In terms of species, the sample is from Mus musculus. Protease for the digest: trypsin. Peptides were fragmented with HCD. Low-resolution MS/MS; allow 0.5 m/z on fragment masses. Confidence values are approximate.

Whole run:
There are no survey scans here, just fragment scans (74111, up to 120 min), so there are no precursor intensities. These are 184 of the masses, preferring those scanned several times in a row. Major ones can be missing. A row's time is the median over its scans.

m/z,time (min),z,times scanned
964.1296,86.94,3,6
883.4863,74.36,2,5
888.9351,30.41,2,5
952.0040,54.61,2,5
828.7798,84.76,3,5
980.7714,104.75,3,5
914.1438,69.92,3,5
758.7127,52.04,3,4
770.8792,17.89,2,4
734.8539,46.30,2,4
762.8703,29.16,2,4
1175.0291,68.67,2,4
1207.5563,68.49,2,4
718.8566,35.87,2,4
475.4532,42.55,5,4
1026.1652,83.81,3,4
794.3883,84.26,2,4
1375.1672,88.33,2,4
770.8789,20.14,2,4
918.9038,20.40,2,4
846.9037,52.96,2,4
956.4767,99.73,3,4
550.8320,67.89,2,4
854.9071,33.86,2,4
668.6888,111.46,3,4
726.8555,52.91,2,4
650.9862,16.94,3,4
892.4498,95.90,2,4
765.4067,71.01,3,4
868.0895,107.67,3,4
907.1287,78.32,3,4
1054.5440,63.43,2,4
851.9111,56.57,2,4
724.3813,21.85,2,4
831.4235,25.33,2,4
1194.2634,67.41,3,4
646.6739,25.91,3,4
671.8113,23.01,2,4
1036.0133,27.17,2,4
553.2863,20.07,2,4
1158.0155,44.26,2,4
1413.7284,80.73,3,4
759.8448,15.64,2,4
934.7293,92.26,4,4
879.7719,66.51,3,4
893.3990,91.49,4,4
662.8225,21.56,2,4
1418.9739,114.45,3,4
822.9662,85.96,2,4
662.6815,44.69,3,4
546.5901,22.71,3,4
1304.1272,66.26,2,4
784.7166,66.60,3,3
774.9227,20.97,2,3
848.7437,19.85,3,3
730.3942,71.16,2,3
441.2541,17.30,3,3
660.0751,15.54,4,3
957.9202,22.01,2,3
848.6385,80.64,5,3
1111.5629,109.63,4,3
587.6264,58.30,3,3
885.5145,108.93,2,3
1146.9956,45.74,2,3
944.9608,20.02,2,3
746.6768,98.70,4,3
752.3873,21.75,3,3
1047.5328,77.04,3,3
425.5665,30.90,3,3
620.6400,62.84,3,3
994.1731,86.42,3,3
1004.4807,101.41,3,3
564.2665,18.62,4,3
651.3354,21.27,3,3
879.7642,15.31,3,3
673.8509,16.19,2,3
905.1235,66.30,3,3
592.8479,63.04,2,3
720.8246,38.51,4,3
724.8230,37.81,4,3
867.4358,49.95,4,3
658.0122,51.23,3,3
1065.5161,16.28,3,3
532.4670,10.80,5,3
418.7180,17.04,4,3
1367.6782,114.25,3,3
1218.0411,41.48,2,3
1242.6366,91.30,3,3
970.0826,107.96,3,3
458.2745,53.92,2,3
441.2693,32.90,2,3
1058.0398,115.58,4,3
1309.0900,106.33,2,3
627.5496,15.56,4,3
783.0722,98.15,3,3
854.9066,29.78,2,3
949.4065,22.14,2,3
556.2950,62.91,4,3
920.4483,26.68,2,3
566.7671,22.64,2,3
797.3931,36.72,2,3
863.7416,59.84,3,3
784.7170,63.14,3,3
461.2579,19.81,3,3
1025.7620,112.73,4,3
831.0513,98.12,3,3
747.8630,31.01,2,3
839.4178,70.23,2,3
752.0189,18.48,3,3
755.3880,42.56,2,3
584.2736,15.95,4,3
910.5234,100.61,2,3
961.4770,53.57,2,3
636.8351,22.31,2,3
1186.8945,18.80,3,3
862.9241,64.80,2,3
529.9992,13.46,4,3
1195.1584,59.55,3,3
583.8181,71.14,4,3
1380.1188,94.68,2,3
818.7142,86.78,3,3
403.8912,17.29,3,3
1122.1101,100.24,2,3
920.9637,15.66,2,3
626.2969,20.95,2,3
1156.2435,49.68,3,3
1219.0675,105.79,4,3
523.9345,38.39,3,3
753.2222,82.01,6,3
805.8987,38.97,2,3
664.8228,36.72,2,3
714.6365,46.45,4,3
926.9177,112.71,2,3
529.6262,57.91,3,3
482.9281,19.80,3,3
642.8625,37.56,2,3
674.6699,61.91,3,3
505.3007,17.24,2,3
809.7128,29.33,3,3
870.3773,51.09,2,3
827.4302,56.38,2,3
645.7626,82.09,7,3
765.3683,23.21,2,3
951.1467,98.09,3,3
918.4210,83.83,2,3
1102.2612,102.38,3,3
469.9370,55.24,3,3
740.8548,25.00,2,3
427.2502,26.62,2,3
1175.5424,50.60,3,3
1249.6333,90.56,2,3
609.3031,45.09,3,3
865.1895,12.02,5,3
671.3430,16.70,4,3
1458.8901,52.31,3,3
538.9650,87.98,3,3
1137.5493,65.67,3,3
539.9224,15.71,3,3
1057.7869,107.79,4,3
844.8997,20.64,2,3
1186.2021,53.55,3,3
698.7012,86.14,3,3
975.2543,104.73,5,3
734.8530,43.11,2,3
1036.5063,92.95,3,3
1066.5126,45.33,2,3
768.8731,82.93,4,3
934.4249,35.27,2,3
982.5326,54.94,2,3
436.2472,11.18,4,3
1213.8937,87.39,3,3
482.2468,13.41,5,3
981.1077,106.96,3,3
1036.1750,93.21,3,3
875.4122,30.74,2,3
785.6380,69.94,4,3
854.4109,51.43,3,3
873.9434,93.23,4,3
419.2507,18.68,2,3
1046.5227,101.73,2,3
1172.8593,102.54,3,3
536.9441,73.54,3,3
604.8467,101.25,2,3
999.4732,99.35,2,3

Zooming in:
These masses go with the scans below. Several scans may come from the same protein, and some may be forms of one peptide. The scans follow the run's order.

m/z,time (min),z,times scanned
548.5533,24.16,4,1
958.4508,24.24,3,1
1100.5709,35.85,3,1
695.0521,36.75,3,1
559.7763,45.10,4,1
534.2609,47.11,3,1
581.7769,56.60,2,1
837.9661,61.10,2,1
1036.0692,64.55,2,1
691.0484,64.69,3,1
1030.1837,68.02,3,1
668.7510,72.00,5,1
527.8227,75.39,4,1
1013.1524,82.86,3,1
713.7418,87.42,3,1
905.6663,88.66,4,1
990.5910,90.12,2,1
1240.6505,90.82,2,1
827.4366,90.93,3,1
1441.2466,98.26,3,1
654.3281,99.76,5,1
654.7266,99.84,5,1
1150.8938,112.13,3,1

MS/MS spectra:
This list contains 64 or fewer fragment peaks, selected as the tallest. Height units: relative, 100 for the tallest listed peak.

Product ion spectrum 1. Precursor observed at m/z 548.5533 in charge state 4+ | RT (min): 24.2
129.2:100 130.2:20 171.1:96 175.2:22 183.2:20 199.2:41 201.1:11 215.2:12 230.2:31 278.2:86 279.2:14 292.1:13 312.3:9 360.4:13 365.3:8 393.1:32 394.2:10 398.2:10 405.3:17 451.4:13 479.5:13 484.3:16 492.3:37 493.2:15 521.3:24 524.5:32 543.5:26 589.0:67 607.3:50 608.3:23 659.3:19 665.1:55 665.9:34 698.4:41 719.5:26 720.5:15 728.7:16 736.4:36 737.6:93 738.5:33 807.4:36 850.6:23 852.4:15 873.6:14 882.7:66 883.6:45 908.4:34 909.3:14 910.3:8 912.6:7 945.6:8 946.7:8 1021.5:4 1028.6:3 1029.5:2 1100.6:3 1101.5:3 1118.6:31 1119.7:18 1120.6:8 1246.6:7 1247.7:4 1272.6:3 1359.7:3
Best match: VVTKPGHIIKPITAEDVDCR - 0.99
From: U3 small nucleolar RNA-associated protein 14 homolog A (Utp14a, Q640M1)
Peak assignments: 171.1 a2, 175.2 y1, 199.2 b2, 278.2 y2, 360.4 b7++, 393.1 y3, 394.2 y3 13C, 492.3 y4, 493.2 y4 13C, 589.0 y16+++, 607.3 y5, 608.3 y5 13C, 665.1 y18+++, 698.4 y19+++, 719.5 b7, 720.5 b7 13C, 728.7 b14++, 736.4 y6, 807.4 y7, 850.6 b16++, 873.6 y16-H2O++, 882.7 y16++, 908.4 y8, 909.3 y8 13C, 945.6 b9, 1021.5 y9, 1100.6 y10-H2O, 1118.6 y10, 1119.7 y10 13C, 1246.6 y11, 1247.7 y11 13C, 1359.7 y12

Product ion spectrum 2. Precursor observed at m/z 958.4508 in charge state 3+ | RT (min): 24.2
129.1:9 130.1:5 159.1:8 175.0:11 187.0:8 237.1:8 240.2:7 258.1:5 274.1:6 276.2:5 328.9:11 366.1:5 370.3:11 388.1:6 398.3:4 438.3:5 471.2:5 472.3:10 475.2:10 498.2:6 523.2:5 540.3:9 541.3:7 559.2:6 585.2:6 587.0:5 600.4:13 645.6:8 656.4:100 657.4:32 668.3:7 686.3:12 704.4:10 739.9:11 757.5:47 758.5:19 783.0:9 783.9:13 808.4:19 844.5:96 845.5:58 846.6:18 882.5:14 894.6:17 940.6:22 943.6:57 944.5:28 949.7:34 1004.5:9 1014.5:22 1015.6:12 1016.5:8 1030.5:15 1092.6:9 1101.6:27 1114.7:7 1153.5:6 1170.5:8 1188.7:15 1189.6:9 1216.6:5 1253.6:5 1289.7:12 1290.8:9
Best match: SVSNSTQTSSSSSQSETSSAVSTPSPVTR - 0.99
From: Rho GTPase-activating protein 7 (Dlc1, Q9R0Z9)
Peak assignments: 159.1 a2, 175.0 y1, 187.0 b2, 274.1 b3, 276.2 y2, 328.9 y6++, 388.1 b4, 472.3 y4, 475.2 b5, 645.6 y13++, 656.4 y6, 657.4 y6 13C, 686.3 b7-H2O, 704.4 b7, 757.5 y7, 758.5 y7 13C, 783.9 b16-H2O++, 808.4 y16-H2O++, 844.5 y8, 845.5 y8 13C, 943.6 y9, 944.5 y9 13C, 1014.5 y10, 1101.6 y11, 1153.5 b12, 1188.7 y12, 1189.6 y12 13C, 1289.7 y13, 1290.8 y13 13C

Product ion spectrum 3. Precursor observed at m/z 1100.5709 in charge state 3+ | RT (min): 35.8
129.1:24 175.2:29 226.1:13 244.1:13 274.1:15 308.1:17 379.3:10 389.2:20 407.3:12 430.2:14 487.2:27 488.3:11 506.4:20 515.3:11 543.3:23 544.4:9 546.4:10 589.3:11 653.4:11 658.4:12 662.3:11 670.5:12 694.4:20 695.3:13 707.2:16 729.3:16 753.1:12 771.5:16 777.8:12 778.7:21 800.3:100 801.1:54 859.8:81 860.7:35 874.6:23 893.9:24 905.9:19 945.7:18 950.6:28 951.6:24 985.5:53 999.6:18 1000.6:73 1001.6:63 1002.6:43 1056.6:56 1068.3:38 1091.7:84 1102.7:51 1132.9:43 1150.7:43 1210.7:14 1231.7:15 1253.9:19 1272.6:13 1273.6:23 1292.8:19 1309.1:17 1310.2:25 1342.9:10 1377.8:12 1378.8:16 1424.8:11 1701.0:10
Best match: AGWKENHATFMNELKNLQASGLTTLGQALR - 0.90
From: Integrator complex subunit 6-like (Ints6l, Q8BND4)
Peak assignments: 129.1 b2, 175.2 y1, 244.1 y4++, 430.2 y8++, 487.2 y4, 488.3 y4 13C, 658.4 y13++ or a6, 694.4 b12++, 859.8 y8, 860.7 y8 13C, 1273.6 b11, 1378.8 b25++

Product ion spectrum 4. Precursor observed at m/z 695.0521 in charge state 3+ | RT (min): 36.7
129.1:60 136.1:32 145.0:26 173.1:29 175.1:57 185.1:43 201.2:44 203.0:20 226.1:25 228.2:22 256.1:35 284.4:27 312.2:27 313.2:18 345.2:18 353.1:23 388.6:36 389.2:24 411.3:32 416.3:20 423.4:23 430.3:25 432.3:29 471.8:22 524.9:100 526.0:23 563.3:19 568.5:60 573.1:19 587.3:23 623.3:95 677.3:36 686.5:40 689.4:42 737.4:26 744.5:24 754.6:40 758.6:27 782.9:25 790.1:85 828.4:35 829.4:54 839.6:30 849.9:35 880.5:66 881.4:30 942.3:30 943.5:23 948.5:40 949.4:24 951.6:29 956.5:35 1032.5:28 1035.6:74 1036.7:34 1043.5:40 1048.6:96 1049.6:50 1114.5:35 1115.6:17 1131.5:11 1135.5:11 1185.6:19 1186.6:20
Best match: TAPARVPALASPAGSLPDHVR - 0.99
From: DNA (cytosine-5)-methyltransferase 1 (Dnmt1, P13864)
Peak assignments: 145.0 a2, 173.1 b2, 175.1 y1, 256.1 y2-H2O, 312.2 y5++, 411.3 y3, 524.9 y10++, 568.5 y11++, 623.3 y5, 689.4 precursor-H2O+++, 744.5 y15++, 880.5 y8, 881.4 y8 13C, 948.5 b10, 949.4 b10 13C, 951.6 y9, 956.5 y19++, 1035.6 b11, 1036.7 b11 13C, 1048.6 y10, 1049.6 y10 13C, 1135.5 y11, 1186.6 b13-NH3

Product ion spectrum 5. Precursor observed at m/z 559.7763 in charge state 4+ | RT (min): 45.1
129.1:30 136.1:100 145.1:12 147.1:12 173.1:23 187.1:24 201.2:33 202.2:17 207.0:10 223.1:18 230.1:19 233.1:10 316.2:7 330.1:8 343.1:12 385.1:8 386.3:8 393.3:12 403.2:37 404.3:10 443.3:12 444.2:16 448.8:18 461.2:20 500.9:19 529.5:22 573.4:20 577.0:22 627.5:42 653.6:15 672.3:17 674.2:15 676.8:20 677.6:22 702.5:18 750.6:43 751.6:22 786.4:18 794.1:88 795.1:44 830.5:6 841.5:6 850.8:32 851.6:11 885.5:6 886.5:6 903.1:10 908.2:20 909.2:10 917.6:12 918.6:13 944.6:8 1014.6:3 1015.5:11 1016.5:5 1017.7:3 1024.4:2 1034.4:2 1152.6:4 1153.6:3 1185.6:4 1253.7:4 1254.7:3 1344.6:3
Best match: GSYNDLSFVTHANKEGIPMR - 0.99
From: Phosphatidylserine decarboxylase proenzyme, mitochondrial (Pisd, Q8BSF4)
Peak assignments: 136.1 immonium Y, 145.1 b2, 403.2 y3, 404.3 y3 13C, 500.9 y13+++, 573.4 y5, 577.0 y10++, 627.5 y11++, 676.8 y12++, 702.5 y6, 750.6 y13++, 794.1 y14++, 830.5 y7, 841.5 y15-H2O++, 850.8 y15++, 908.2 y16++, 917.6 b17++, 944.6 y8, 1015.5 y9, 1016.5 y9 13C, 1152.6 y10, 1153.6 y10 13C, 1253.7 y11, 1254.7 y11 13C

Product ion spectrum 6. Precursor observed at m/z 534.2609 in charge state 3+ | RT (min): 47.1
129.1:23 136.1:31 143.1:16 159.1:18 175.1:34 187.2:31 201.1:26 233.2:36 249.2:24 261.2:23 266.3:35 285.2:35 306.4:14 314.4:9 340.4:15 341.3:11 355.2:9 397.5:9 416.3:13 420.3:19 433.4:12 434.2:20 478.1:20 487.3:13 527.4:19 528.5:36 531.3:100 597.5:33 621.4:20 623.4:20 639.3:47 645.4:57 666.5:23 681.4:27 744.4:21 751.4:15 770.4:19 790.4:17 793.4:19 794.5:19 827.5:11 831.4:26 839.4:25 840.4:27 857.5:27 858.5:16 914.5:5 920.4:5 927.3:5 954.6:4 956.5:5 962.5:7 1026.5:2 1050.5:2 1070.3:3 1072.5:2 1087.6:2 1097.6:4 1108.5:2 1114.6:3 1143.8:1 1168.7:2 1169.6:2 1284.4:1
Best match: HFPGSLMSVNPGMAR - 0.99
From: Phosphatidylserine decarboxylase proenzyme, mitochondrial (Pisd, Q8BSF4)
Peak assignments: 143.1 b2++, 175.1 y1, 266.3 y5++, 285.2 b2, 416.3 y8++ or y4-H2O, 420.3 b8-H2O++, 434.2 y4, 528.5 precursor-H2O+++, 531.3 y5, 621.4 b6-H2O, 639.3 b6, 645.4 y6, 744.4 y7, 770.4 b7, 831.4 y8, 839.4 b8-H2O, 857.5 b8, 858.5 b8 13C, 956.5 b9, 962.5 y9

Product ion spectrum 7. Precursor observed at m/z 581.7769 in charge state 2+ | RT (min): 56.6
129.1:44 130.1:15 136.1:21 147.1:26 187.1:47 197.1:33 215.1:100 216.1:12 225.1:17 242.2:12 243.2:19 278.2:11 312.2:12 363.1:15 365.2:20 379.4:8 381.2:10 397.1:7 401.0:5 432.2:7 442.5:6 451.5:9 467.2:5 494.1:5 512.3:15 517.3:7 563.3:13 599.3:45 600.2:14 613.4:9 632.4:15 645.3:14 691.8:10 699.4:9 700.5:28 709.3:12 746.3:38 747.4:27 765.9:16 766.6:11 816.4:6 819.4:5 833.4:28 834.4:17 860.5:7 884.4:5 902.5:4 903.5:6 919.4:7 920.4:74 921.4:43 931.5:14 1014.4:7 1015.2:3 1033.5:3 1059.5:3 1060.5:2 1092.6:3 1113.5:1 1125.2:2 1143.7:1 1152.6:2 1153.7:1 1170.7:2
Best match: ELSSFSFSMK - 0.99
From: Rho GTPase-activating protein 7 (Dlc1, Q9R0Z9)
Peak assignments: 129.1 y1-H2O, 147.1 y1, 215.1 a2, 225.1 b2-H2O, 243.2 b2, 278.2 y2, 312.2 b3-H2O, 365.2 y3, 512.3 y4, 517.3 y9++, 599.3 y5, 600.2 y5 13C, 746.3 y6, 816.4 y7-NH3, 833.4 y7, 834.4 y7 13C, 902.5 y8-H2O, 903.5 y8-NH3, 920.4 y8, 921.4 y8 13C, 1033.5 y9

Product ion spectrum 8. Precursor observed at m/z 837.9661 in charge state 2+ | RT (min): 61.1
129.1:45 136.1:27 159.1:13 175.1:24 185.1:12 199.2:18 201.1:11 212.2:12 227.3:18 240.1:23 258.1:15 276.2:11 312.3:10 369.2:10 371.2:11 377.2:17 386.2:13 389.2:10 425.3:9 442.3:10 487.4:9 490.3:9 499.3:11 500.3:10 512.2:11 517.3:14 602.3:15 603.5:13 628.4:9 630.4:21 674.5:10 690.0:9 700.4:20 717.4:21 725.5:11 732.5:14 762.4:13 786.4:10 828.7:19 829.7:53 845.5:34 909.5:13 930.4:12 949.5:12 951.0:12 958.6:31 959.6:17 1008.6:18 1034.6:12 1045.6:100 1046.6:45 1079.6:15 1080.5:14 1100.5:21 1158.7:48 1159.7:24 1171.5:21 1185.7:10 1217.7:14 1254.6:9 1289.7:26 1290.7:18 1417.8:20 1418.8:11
Best match: KEQMISLQNLLTTR - 0.99
From: U3 small nucleolar RNA-associated protein 14 homolog A (Utp14a, Q640M1)
Peak assignments: 175.1 y1, 240.1 b2-H2O, 258.1 b2, 276.2 y2, 369.2 b3-NH3, 377.2 y3, 386.2 b3, 490.3 y4, 517.3 b4, 602.3 a5, 630.4 b5, 717.4 y6 or b6, 845.5 y7, 958.6 y8, 959.6 y8 13C, 1045.6 y9, 1046.6 y9 13C, 1158.7 y10, 1159.7 y10 13C, 1185.7 b10, 1289.7 y11, 1290.7 y11 13C, 1417.8 y12, 1418.8 y12 13C

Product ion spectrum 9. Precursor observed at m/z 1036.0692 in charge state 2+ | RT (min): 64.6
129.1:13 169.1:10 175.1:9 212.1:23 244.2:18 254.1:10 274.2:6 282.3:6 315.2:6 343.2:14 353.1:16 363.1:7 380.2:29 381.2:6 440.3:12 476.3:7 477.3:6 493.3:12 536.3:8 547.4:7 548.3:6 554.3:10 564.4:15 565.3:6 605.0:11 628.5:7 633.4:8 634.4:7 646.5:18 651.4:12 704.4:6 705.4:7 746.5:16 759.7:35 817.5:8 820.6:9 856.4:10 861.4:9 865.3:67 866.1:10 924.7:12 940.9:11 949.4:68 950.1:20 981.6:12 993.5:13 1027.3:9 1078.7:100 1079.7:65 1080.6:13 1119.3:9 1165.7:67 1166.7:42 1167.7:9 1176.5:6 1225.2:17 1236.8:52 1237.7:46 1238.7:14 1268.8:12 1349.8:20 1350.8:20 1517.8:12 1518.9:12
Best match: SSPAPNPALASPGPAQLQLVR - 0.99
From: KN motif and ankyrin repeat domain-containing protein 3 (Kank3, Q9Z1P7)
Peak assignments: 175.1 b2 or y1, 244.2 a3, 254.1 b3-H2O, 274.2 y2, 315.2 a4, 343.2 b4, 440.3 b5, 536.3 b6-H2O, 554.3 b6, 628.5 y5, 633.4 b7-H2O, 651.4 b7, 704.4 b8-H2O, 705.4 b8-NH3, 759.7 y15++, 817.5 b9-H2O, 865.3 y17++, 924.7 y8, 949.4 y19++, 981.6 y9, 993.5 b11, 1027.3 precursor-H2O++, 1078.7 y10, 1079.7 y10 13C, 1165.7 y11, 1166.7 y11 13C, 1236.8 y12, 1237.7 y12 13C, 1349.8 y13, 1350.8 y13 13C, 1517.8 y15, 1518.9 y15 13C

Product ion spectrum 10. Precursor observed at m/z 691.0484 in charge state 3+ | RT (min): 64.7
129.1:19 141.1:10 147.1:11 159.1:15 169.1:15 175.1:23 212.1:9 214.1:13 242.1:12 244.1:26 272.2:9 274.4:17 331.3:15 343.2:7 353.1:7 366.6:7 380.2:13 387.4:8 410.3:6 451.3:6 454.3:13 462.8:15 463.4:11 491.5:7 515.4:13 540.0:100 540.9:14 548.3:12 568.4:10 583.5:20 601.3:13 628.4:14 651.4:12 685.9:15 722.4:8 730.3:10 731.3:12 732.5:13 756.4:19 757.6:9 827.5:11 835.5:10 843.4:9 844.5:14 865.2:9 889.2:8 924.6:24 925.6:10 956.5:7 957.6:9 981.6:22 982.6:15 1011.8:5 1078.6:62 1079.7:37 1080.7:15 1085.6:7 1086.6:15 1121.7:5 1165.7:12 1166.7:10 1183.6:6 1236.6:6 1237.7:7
The same neutral mass as scan 9, in a different charge state and at about the same time. The peaks in common include that scan's b7, y5, y8, y9, y10, y11, y12 and y17++.
Best match: SSPAPNPALASPGPAQLQLVR - 0.99
From: KN motif and ankyrin repeat domain-containing protein 3 (Kank3, Q9Z1P7)
Peak assignments: 147.1 a2, 175.1 y1 or b2, 244.1 a3, 272.2 b3, 343.2 b4, 387.4 y3, 462.8 y8++, 491.5 y9++, 515.4 y4, 540.0 y10++, 583.5 y11++, 628.4 y5, 651.4 b7, 722.4 b8, 756.4 y6, 757.6 y6 13C, 827.5 y7, 835.5 b9, 865.2 y17++, 924.6 y8, 925.6 y8 13C, 981.6 y9, 982.6 y9 13C, 1078.6 y10, 1079.7 y10 13C, 1165.7 y11, 1166.7 y11 13C, 1236.6 y12

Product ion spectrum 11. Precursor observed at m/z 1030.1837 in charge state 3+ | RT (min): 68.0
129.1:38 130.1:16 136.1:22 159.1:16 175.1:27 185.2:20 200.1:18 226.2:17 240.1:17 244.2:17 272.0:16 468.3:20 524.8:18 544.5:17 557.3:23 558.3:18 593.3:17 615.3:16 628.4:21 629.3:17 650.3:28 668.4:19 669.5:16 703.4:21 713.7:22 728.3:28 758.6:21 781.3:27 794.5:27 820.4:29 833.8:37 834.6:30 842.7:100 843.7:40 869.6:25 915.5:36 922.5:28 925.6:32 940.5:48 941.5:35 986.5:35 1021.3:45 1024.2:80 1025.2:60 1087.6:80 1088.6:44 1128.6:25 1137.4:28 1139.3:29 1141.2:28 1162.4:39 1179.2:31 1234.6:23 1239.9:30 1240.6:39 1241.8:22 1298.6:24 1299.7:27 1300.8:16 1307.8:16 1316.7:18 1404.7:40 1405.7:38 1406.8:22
Best match: NREAEQLVFPLEKEPSSFAPMEHVFR at M+1 - 0.65 or N(deam)REAEQLVFPLEKEPSSFAPMEHVFR - 0.20 or none of these - 0.15
Either deamidation, or the instrument picked a heavier isotope.
From: U3 small nucleolar RNA-associated protein 14 homolog A (Utp14a, Q640M1)
Peak assignments for the first candidate: 136.1 b2++, 175.1 y1, 544.5 b9++, 728.3 b6, 758.6 y13-H2O++, 842.7 b14++, 915.5 y7, 922.5 b8-H2O, 925.6 b16-H2O++, 940.5 b8, 941.5 b8 13C, 986.5 y8, 1024.2 precursor-H2O+++, 1404.7 y12, 1405.7 y12 13C

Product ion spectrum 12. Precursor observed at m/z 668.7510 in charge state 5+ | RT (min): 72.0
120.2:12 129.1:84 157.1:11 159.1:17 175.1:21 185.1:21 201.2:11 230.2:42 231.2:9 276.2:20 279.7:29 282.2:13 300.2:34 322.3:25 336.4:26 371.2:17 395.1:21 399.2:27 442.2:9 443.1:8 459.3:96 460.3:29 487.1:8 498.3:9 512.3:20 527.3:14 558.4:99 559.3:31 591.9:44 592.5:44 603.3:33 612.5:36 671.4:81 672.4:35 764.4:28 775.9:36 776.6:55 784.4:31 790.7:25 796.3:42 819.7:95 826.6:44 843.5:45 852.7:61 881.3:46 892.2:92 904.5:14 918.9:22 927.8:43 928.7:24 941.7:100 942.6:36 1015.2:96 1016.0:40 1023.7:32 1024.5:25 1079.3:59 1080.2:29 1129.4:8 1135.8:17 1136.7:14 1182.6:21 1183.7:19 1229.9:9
Best match: ASEPAGGPRREDIVDTMVFKPSDVLLVHFR at M+1 - 0.85 or none of these - 0.15
From: Ataxin-2-like protein (Atxn2l, Q7TQH0)
Peak assignments: 120.2 immonium F, 157.1 y1-H2O, 159.1 b2, 175.1 y1, 230.2 y3++, 279.7 y4++, 322.3 y2, 336.4 y5++, 442.2 y3-NH3 or y7++, 459.3 y3, 460.3 y3 13C, 558.4 y4, 559.3 y4 13C, 591.9 y10++, 612.5 b12++, 671.4 y5, 672.4 y5 13C, 775.9 b15++, 784.4 y6, 819.7 b23+++, 826.6 b16++, 852.7 b24+++, 892.2 b17++, 941.7 b18++, 1015.2 b19++, 1079.3 b20++, 1182.6 y10, 1183.7 y10 13C

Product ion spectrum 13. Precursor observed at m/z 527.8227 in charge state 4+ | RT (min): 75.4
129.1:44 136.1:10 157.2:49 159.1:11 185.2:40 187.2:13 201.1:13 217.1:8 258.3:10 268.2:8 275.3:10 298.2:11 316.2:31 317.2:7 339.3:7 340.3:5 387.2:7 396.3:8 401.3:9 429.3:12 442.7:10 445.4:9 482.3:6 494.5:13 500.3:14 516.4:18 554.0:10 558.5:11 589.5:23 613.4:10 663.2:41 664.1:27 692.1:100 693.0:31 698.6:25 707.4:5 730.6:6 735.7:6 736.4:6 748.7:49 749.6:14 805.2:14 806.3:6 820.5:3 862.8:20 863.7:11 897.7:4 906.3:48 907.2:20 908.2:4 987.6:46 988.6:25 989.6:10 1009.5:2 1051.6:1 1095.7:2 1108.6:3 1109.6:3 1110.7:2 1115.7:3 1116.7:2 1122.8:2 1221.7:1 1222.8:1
Best match: LALSDLLGPLKPSSSLAAVKK - 0.99
From: U3 small nucleolar RNA-associated protein 14 homolog A (Utp14a, Q640M1)
Peak assignments: 129.1 y1-H2O, 157.2 a2, 185.2 b2, 258.3 y2-NH3, 275.3 y2, 298.2 b3, 442.7 y13+++, 445.4 y4, 482.3 b5-H2O, 494.5 y10++, 500.3 b5, 516.4 y5, 558.5 y11++, 613.4 b6, 663.2 y13++, 692.1 y14++, 698.6 y7-H2O or a7, 748.7 y15++, 805.2 y16++, 862.8 y17++, 906.3 y18++, 987.6 y10, 988.6 y10 13C, 1115.7 y11, 1116.7 y11 13C

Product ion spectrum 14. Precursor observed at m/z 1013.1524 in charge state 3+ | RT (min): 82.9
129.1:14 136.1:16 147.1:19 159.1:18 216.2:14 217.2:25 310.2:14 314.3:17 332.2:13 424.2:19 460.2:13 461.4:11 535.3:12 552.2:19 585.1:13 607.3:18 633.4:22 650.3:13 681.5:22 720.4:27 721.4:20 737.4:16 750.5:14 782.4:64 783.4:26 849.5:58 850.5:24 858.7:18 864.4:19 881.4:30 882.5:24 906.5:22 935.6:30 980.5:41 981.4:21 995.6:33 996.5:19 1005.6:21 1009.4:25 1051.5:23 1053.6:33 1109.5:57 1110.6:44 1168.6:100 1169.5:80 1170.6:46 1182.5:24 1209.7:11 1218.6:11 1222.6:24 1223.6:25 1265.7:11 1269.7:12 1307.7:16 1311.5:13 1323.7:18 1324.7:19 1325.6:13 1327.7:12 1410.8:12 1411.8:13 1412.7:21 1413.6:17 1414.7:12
Best match: RVGMYLEGFDPFSQSTLNNVTEQNYK - 0.99
From: Rho GTPase-activating protein 7 (Dlc1, Q9R0Z9)
Peak assignments: 129.1 a1 or y1-H2O, 136.1 immonium Y, 147.1 y1, 310.2 y2, 424.2 y3, 535.3 y4-NH3, 552.2 y4, 585.1 b10++, 607.3 b5, 633.4 b11++, 681.5 y5, 720.4 b6, 750.5 b13++, 782.4 y6, 783.4 y6 13C, 849.5 b7, 850.5 b7 13C, 864.4 y7-NH3, 881.4 y7, 906.5 b8, 935.6 y16++, 995.6 y8, 996.5 y8 13C, 1053.6 b9, 1109.5 y9, 1110.6 y9 13C, 1168.6 b10, 1169.5 b10 13C, 1222.6 y10, 1265.7 b11, 1307.7 b23++, 1323.7 y11, 1410.8 y12, 1411.8 y12 13C, 1412.7 b12, 1413.6 b12 13C

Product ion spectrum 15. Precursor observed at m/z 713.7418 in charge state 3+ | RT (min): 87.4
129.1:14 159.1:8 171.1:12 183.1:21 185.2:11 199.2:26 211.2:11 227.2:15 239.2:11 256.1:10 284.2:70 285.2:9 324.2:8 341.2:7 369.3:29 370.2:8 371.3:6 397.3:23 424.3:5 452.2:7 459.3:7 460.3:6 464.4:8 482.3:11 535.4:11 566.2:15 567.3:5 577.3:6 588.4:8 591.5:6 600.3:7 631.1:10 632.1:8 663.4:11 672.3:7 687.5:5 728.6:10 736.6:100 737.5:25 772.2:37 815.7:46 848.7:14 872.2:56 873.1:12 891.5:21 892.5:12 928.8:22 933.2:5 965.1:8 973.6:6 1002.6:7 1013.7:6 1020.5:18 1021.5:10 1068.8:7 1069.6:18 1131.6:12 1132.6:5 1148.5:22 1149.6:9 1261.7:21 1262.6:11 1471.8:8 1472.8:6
Best match: LGLIISAPILQEGMDEAKLK - 0.99
From: Rho GTPase-activating protein 7 (Dlc1, Q9R0Z9)
Peak assignments: 129.1 y1-H2O, 171.1 b2, 199.2 b4++, 284.2 b3, 369.3 a4, 397.3 b4, 459.3 y4, 588.4 y5, 736.6 y13++, 772.2 y14++, 815.7 y15++, 872.2 y16++, 891.5 y8, 892.5 y8 13C, 928.8 y17++, 973.6 b10-H2O, 1002.6 y9-H2O, 1013.7 y19++, 1020.5 y9, 1021.5 y9 13C, 1131.6 y10-NH3, 1132.6 y10-NH3 13C, 1148.5 y10, 1149.6 y10 13C, 1261.7 y11, 1262.6 y11 13C, 1471.8 y13, 1472.8 y13 13C

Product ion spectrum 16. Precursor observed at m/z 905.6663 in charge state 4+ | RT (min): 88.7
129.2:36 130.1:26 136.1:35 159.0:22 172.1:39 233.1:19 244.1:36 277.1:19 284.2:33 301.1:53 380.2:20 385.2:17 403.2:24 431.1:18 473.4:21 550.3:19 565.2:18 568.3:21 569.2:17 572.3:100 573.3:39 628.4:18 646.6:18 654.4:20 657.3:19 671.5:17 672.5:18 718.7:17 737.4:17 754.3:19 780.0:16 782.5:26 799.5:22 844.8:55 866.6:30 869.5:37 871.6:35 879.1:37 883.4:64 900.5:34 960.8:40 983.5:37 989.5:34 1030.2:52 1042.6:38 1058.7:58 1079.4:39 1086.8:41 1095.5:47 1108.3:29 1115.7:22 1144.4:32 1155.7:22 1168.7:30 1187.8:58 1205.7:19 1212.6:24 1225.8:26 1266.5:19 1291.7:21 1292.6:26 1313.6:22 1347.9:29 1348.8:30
Best match: GNEFFCEVDEDYIQDKFNLTGLNEQVPHYR - 0.99
From: Casein kinase II subunit beta (Csnk2b, P67871)
Peak assignments: 136.1 immonium Y, 172.1 b2, 301.1 b3, 431.1 b4-NH3, 572.3 y4, 573.3 y4 13C, 654.4 y5-NH3, 657.3 y11++, 671.5 y5, 799.5 y6, 1030.2 y17++, 1042.6 y8, 1086.8 y18++, 1155.7 y9, 1212.6 y10, 1225.8 y20++, 1313.6 y11, 1347.9 y22++

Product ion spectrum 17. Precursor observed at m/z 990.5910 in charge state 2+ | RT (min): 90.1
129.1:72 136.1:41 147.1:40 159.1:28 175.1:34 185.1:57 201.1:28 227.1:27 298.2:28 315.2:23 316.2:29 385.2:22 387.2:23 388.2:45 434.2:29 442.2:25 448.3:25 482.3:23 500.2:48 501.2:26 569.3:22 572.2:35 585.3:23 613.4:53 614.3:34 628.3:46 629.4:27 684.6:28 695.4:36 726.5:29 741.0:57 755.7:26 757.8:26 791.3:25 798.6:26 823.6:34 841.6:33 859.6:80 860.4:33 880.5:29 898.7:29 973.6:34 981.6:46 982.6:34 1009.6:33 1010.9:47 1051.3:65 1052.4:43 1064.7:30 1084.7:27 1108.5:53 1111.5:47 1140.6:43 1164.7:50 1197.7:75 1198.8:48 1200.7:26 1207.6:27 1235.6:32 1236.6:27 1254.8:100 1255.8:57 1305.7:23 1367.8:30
Against scan 13, the neutral mass is about 128.09 Da lighter. Recurring here: scan 13's b2, b3, b5 and b6. Shifted by that mass, divided by the ion's charge: scan 13's y2 to 147.1 (y1 here), y5 to 388.2 (y4 here), y10 to 859.6 (y9 here), y15++ to 684.6 (y14++ here), y16++ to 741.0 (y15++ here).
Best match: LALSDLLGPLKPSSSLAAVK - 0.99
From: U3 small nucleolar RNA-associated protein 14 homolog A (Utp14a, Q640M1)
Peak assignments: 129.1 y1-H2O, 147.1 y1, 185.1 b2, 298.2 b3, 385.2 b4, 388.2 y4, 482.3 b5-H2O, 500.2 b5, 585.3 a6, 613.4 b6, 684.6 y14++, 726.5 b7, 741.0 y15++, 798.6 y16++, 859.6 y9, 860.4 y9 13C, 880.5 b9, 898.7 y18++, 981.6 precursor-H2O++, 1197.7 y12, 1198.8 y12 13C, 1200.7 b12-H2O, 1254.8 y13, 1255.8 y13 13C, 1305.7 b13, 1367.8 y14

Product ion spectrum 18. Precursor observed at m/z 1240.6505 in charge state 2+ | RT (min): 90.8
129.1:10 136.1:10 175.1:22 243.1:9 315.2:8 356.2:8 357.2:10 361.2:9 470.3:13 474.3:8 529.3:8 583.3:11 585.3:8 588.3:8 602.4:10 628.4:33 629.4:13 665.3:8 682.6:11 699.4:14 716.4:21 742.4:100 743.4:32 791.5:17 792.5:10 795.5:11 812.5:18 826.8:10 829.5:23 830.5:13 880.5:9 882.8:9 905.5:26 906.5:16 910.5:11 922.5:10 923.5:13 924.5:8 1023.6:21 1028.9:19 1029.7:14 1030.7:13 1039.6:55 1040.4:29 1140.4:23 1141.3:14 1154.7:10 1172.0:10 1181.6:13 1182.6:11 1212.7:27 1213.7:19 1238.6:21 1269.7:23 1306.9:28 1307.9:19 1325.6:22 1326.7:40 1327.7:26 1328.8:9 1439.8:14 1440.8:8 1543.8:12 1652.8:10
Best match: FVLNQNLPDLGGPPLYPGPTGSAR - 0.99
From: KN motif and ankyrin repeat domain-containing protein 3 (Kank3, Q9Z1P7)
Peak assignments: 136.1 immonium Y, 175.1 y1, 315.2 y3-H2O, 474.3 b4, 585.3 b5-NH3, 588.3 y6, 602.4 b5, 628.4 y7-NH3, 629.4 y7-NH3 13C, 699.4 b6-NH3, 716.4 b6, 742.4 y8, 743.4 y8 13C, 812.5 b7-NH3, 829.5 b7, 830.5 b7 13C, 905.5 y9, 906.5 y9 13C, 1023.6 b9-H2O, 1154.7 b10, 1212.7 y12, 1213.7 y12 13C, 1269.7 y13, 1326.7 y14, 1327.7 y14 13C, 1439.8 y15, 1440.8 y15 13C

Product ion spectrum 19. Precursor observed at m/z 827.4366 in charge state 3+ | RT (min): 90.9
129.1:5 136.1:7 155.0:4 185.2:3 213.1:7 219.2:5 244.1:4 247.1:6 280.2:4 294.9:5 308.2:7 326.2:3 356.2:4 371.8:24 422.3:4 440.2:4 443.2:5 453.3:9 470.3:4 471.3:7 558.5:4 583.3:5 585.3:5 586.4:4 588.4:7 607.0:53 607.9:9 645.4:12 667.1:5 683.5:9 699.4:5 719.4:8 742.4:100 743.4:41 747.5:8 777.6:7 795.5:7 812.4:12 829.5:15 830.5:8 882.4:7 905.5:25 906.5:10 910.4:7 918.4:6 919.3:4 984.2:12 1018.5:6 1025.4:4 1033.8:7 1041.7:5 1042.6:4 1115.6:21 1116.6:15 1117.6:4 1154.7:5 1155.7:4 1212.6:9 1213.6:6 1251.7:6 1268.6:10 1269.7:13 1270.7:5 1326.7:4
The same neutral mass as scan 18, at another charge and at about the same time. Recurring here: scan 18's b7, b10, y6, y8, y9, y12, y13 and y14.
Best match: FVLNQNLPDLGGPPLYPGPTGSAR - 0.99
From: KN motif and ankyrin repeat domain-containing protein 3 (Kank3, Q9Z1P7)
Peak assignments: 136.1 immonium Y, 219.2 a2, 247.1 b2, 294.9 y6++, 371.8 y8++, 453.3 y9++, 585.3 b5-NH3, 588.4 y6, 607.0 y12++, 645.4 y7, 683.5 b13++, 699.4 b6-NH3, 742.4 y8, 743.4 y8 13C, 812.4 b7-NH3, 829.5 b7, 830.5 b7 13C, 905.5 y9, 906.5 y9 13C, 918.4 b17++, 1018.5 y10, 1041.7 b9, 1042.6 b9 13C, 1115.6 y11, 1116.6 y11 13C, 1154.7 b10, 1155.7 b10 13C, 1212.6 y12, 1213.6 y12 13C, 1268.6 b12, 1269.7 y13, 1270.7 y13 13C, 1326.7 y14

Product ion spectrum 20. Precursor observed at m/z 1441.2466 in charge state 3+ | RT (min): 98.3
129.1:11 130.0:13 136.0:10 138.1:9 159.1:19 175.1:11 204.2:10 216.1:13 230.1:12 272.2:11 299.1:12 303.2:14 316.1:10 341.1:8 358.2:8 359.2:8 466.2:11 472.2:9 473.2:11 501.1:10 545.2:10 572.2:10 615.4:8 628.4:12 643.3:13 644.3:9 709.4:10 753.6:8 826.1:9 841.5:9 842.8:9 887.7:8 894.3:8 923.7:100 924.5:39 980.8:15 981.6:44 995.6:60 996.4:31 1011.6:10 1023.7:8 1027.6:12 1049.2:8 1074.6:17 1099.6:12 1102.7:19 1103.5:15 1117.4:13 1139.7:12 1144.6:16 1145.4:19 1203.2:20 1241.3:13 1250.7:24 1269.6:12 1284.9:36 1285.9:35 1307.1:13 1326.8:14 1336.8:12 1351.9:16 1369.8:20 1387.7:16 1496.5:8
Best match: WEGGDSNSDDYDLESDMSNGWDPNEMFKFNEENYGVK at M+1 - 0.70 or WEGGDSNSDDYDLESDMSN(deam)GWDPNEMFKFNEENYGVK - 0.15 or none of these - 0.15
From: Ataxin-2-like protein (Atxn2l, Q7TQH0)
Peak assignments for the first candidate: 129.1 y1-H2O, 130.0 y1-NH3, 136.0 immonium Y, 159.1 immonium W, 303.2 y3, 316.1 b2, 466.2 y4, 545.2 b5, 709.4 y6, 753.6 y12++, 923.7 y15++, 1099.6 y9, 1102.7 y18++, 1203.2 y20++, 1369.8 y23++

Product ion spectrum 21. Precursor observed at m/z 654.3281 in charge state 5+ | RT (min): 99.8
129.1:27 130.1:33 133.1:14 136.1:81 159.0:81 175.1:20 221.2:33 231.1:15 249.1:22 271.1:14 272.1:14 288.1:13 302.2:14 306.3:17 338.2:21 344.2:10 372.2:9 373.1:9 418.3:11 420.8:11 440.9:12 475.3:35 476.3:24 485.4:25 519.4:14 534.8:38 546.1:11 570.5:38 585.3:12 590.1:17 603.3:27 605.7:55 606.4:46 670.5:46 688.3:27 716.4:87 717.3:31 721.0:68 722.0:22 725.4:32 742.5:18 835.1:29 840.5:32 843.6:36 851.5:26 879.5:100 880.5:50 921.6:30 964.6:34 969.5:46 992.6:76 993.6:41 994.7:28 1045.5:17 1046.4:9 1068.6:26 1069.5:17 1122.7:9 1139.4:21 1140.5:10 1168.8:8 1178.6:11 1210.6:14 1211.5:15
Best match: RPVYSLYIWTFGVNMTEAAVEDLHHYR - 0.99
From: Phosphatidylserine decarboxylase proenzyme, mitochondrial (Pisd, Q8BSF4)
Peak assignments: 129.1 a1, 136.1 immonium Y, 159.0 immonium W, 175.1 y1, 302.2 b5++, 338.2 y2, 420.8 y6++, 475.3 y3, 485.4 y7++, 534.8 y8++, 570.5 y9++, 585.3 b5-H2O, 603.3 b5, 670.5 y11++, 716.4 b6, 717.3 b6 13C, 721.0 y12++, 725.4 y5, 742.5 b12++, 840.5 y6, 843.6 y14++, 851.5 a7 or y21+++, 879.5 b7, 880.5 b7 13C, 921.6 y16++, 969.5 y7, 992.6 b8, 993.6 b8 13C, 1045.5 y18++, 1068.6 y8, 1069.5 y8 13C, 1178.6 b9, 1210.6 y10

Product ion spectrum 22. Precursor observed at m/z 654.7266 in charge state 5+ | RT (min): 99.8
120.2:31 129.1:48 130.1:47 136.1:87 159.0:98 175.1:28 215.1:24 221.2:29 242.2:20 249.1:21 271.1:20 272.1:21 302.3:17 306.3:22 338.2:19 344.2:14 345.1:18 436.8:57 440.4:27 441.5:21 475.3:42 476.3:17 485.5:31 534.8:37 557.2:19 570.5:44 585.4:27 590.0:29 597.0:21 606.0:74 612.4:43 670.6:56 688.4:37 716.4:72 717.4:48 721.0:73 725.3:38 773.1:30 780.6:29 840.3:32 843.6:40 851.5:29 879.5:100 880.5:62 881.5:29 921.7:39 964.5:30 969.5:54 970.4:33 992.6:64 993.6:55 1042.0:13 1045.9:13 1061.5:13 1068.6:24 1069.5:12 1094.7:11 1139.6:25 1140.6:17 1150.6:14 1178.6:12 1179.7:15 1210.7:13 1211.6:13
Best match: RPVYSLYIWTFGVNMTEAAVEDLHHYR at M+2 - 0.65 or RPVYSLYIWTFGVN(deam)MTEAAVEDLHHYR at M+1 - 0.35
Either deamidation, or the instrument picked a heavier isotope.
From: Phosphatidylserine decarboxylase proenzyme, mitochondrial (Pisd, Q8BSF4)
Peak assignments for the first candidate: 120.2 immonium F, 129.1 a1, 136.1 immonium Y, 159.0 immonium W, 175.1 y1, 302.3 b5++, 338.2 y2, 440.4 b7++, 475.3 y3, 476.3 y3 13C, 534.8 y8++, 570.5 y9++, 585.4 b5-H2O, 590.0 b9++, 606.0 y10++, 612.4 y4, 716.4 b6, 721.0 y12++, 725.3 y5, 840.3 y6, 843.6 y14++, 851.5 a7 or y21+++, 879.5 b7, 880.5 b7 13C, 921.7 y16++, 964.5 a8, 969.5 y7, 970.4 y7 13C, 992.6 b8, 1045.9 y18++, 1068.6 y8, 1069.5 y8 13C, 1139.6 y9, 1140.6 y9 13C, 1178.6 b9, 1210.7 y10

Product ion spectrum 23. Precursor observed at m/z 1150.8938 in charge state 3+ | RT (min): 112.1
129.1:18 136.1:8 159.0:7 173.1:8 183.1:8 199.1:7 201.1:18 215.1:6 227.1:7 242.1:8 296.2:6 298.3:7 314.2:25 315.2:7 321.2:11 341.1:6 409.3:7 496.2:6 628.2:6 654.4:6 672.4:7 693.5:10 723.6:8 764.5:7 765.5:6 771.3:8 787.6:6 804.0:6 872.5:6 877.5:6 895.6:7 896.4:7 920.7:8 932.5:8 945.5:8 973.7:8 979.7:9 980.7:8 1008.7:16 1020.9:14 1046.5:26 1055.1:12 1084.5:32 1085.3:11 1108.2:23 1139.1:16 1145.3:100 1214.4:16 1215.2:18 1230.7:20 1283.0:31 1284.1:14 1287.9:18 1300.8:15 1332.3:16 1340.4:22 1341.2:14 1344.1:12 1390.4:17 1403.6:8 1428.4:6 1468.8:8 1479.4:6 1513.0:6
Best match: EALLSSAVDHGSDEARFWQDLMNIAGTTLSSK at M+1 - 0.40 or EALLSSAVDHGSDEARFWQDLMN(deam)IAGTTLSSK - 0.30 or EALLSSAVDHGSDEARFWQ(deam)DLMNIAGTTLSSK - 0.15 or none of these - 0.15
From: T-complex protein 1 subunit beta (Cct2, P80314)
Peak assignments for the first candidate: 129.1 y1-H2O, 159.0 immonium W, 173.1 a2, 183.1 b2-H2O, 201.1 b2, 296.2 b3-H2O, 314.2 b3, 321.2 y3, 409.3 b4-H2O, 654.4 b7-H2O, 672.4 b7, 693.5 y7, 723.6 y19+++, 764.5 y8, 771.3 b8, 877.5 y9, 979.7 y27+++, 1008.7 y28+++, 1046.5 y29+++, 1084.5 y19++, 1108.2 b20++, 1214.4 y22++, 1283.0 y23++, 1340.4 y24++, 1344.1 b24++, 1468.8 y27++

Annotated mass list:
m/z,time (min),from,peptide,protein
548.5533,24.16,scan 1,VVTKPGHIIKPITAEDVDCR,Utp14a
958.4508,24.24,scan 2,SVSNSTQTSSSSSQSETSSAVSTPSPVTR,Dlc1
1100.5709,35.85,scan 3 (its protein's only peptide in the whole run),AGWKENHATFMNELKNLQASGLTTLGQALR,Ints6l (rests on one peptide)
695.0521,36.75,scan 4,TAPARVPALASPAGSLPDHVR,Dnmt1
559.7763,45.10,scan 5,GSYNDLSFVTHANKEGIPMR,Pisd
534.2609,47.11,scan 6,HFPGSLMSVNPGMAR,Pisd
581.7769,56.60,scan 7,ELSSFSFSMK,Dlc1
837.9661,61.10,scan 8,KEQMISLQNLLTTR,Utp14a
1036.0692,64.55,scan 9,SSPAPNPALASPGPAQLQLVR,Kank3
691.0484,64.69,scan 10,SSPAPNPALASPGPAQLQLVR,Kank3
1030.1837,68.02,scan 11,NREAEQLVFPLEKEPSSFAPMEHVFR at M+1 (uncertain),Utp14a
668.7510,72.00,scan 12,ASEPAGGPRREDIVDTMVFKPSDVLLVHFR at M+1,Atxn2l
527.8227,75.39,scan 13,LALSDLLGPLKPSSSLAAVKK,Utp14a
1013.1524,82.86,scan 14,RVGMYLEGFDPFSQSTLNNVTEQNYK,Dlc1
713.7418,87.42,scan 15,LGLIISAPILQEGMDEAKLK,Dlc1
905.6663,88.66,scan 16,GNEFFCEVDEDYIQDKFNLTGLNEQVPHYR,Csnk2b
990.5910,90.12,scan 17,LALSDLLGPLKPSSSLAAVK,Utp14a
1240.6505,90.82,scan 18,FVLNQNLPDLGGPPLYPGPTGSAR,Kank3
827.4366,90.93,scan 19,FVLNQNLPDLGGPPLYPGPTGSAR,Kank3
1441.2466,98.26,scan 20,WEGGDSNSDDYDLESDMSNGWDPNEMFKFNEENYGVK at M+1 (modification uncertain),Atxn2l
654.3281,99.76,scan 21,RPVYSLYIWTFGVNMTEAAVEDLHHYR,Pisd
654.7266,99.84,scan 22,RPVYSLYIWTFGVNMTEAAVEDLHHYR at M+2 (uncertain),Pisd
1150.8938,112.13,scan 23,EALLSSAVDHGSDEARFWQDLMNIAGTTLSSK at M+1 (modification uncertain),Cct2

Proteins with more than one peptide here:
- Scans 1, 8, 11, 13 and 17: 5 peptides of U3 small nucleolar RNA-associated protein 14 homolog A (Utp14a, Q640M1). These scans cover residues 85-105, 151-176, 551-564 and 718-737 of its 767 residues.
- Scans 2, 7, 14 and 15: 4 peptides of Rho GTPase-activating protein 7 (Dlc1, Q9R0Z9). These scans cover residues 209-218, 255-274, 298-326 and 336-361 of its 1092 residues.
- Scans 5, 6, 21 and 22: 3 peptides of Phosphatidylserine decarboxylase proenzyme, mitochondrial (Pisd, Q8BSF4). These scans cover residues 134-160, 276-290 and 344-363 of its 406 residues.
- Scans 9, 10, 18 and 19: 2 peptides of KN motif and ankyrin repeat domain-containing protein 3 (Kank3, Q9Z1P7). These scans cover residues 4-27 and 166-186 of its 791 residues.
- Scans 12 and 20: 2 peptides of Ataxin-2-like protein (Atxn2l, Q7TQH0). These scans cover residues 165-194 and 229-265 of its 1049 residues.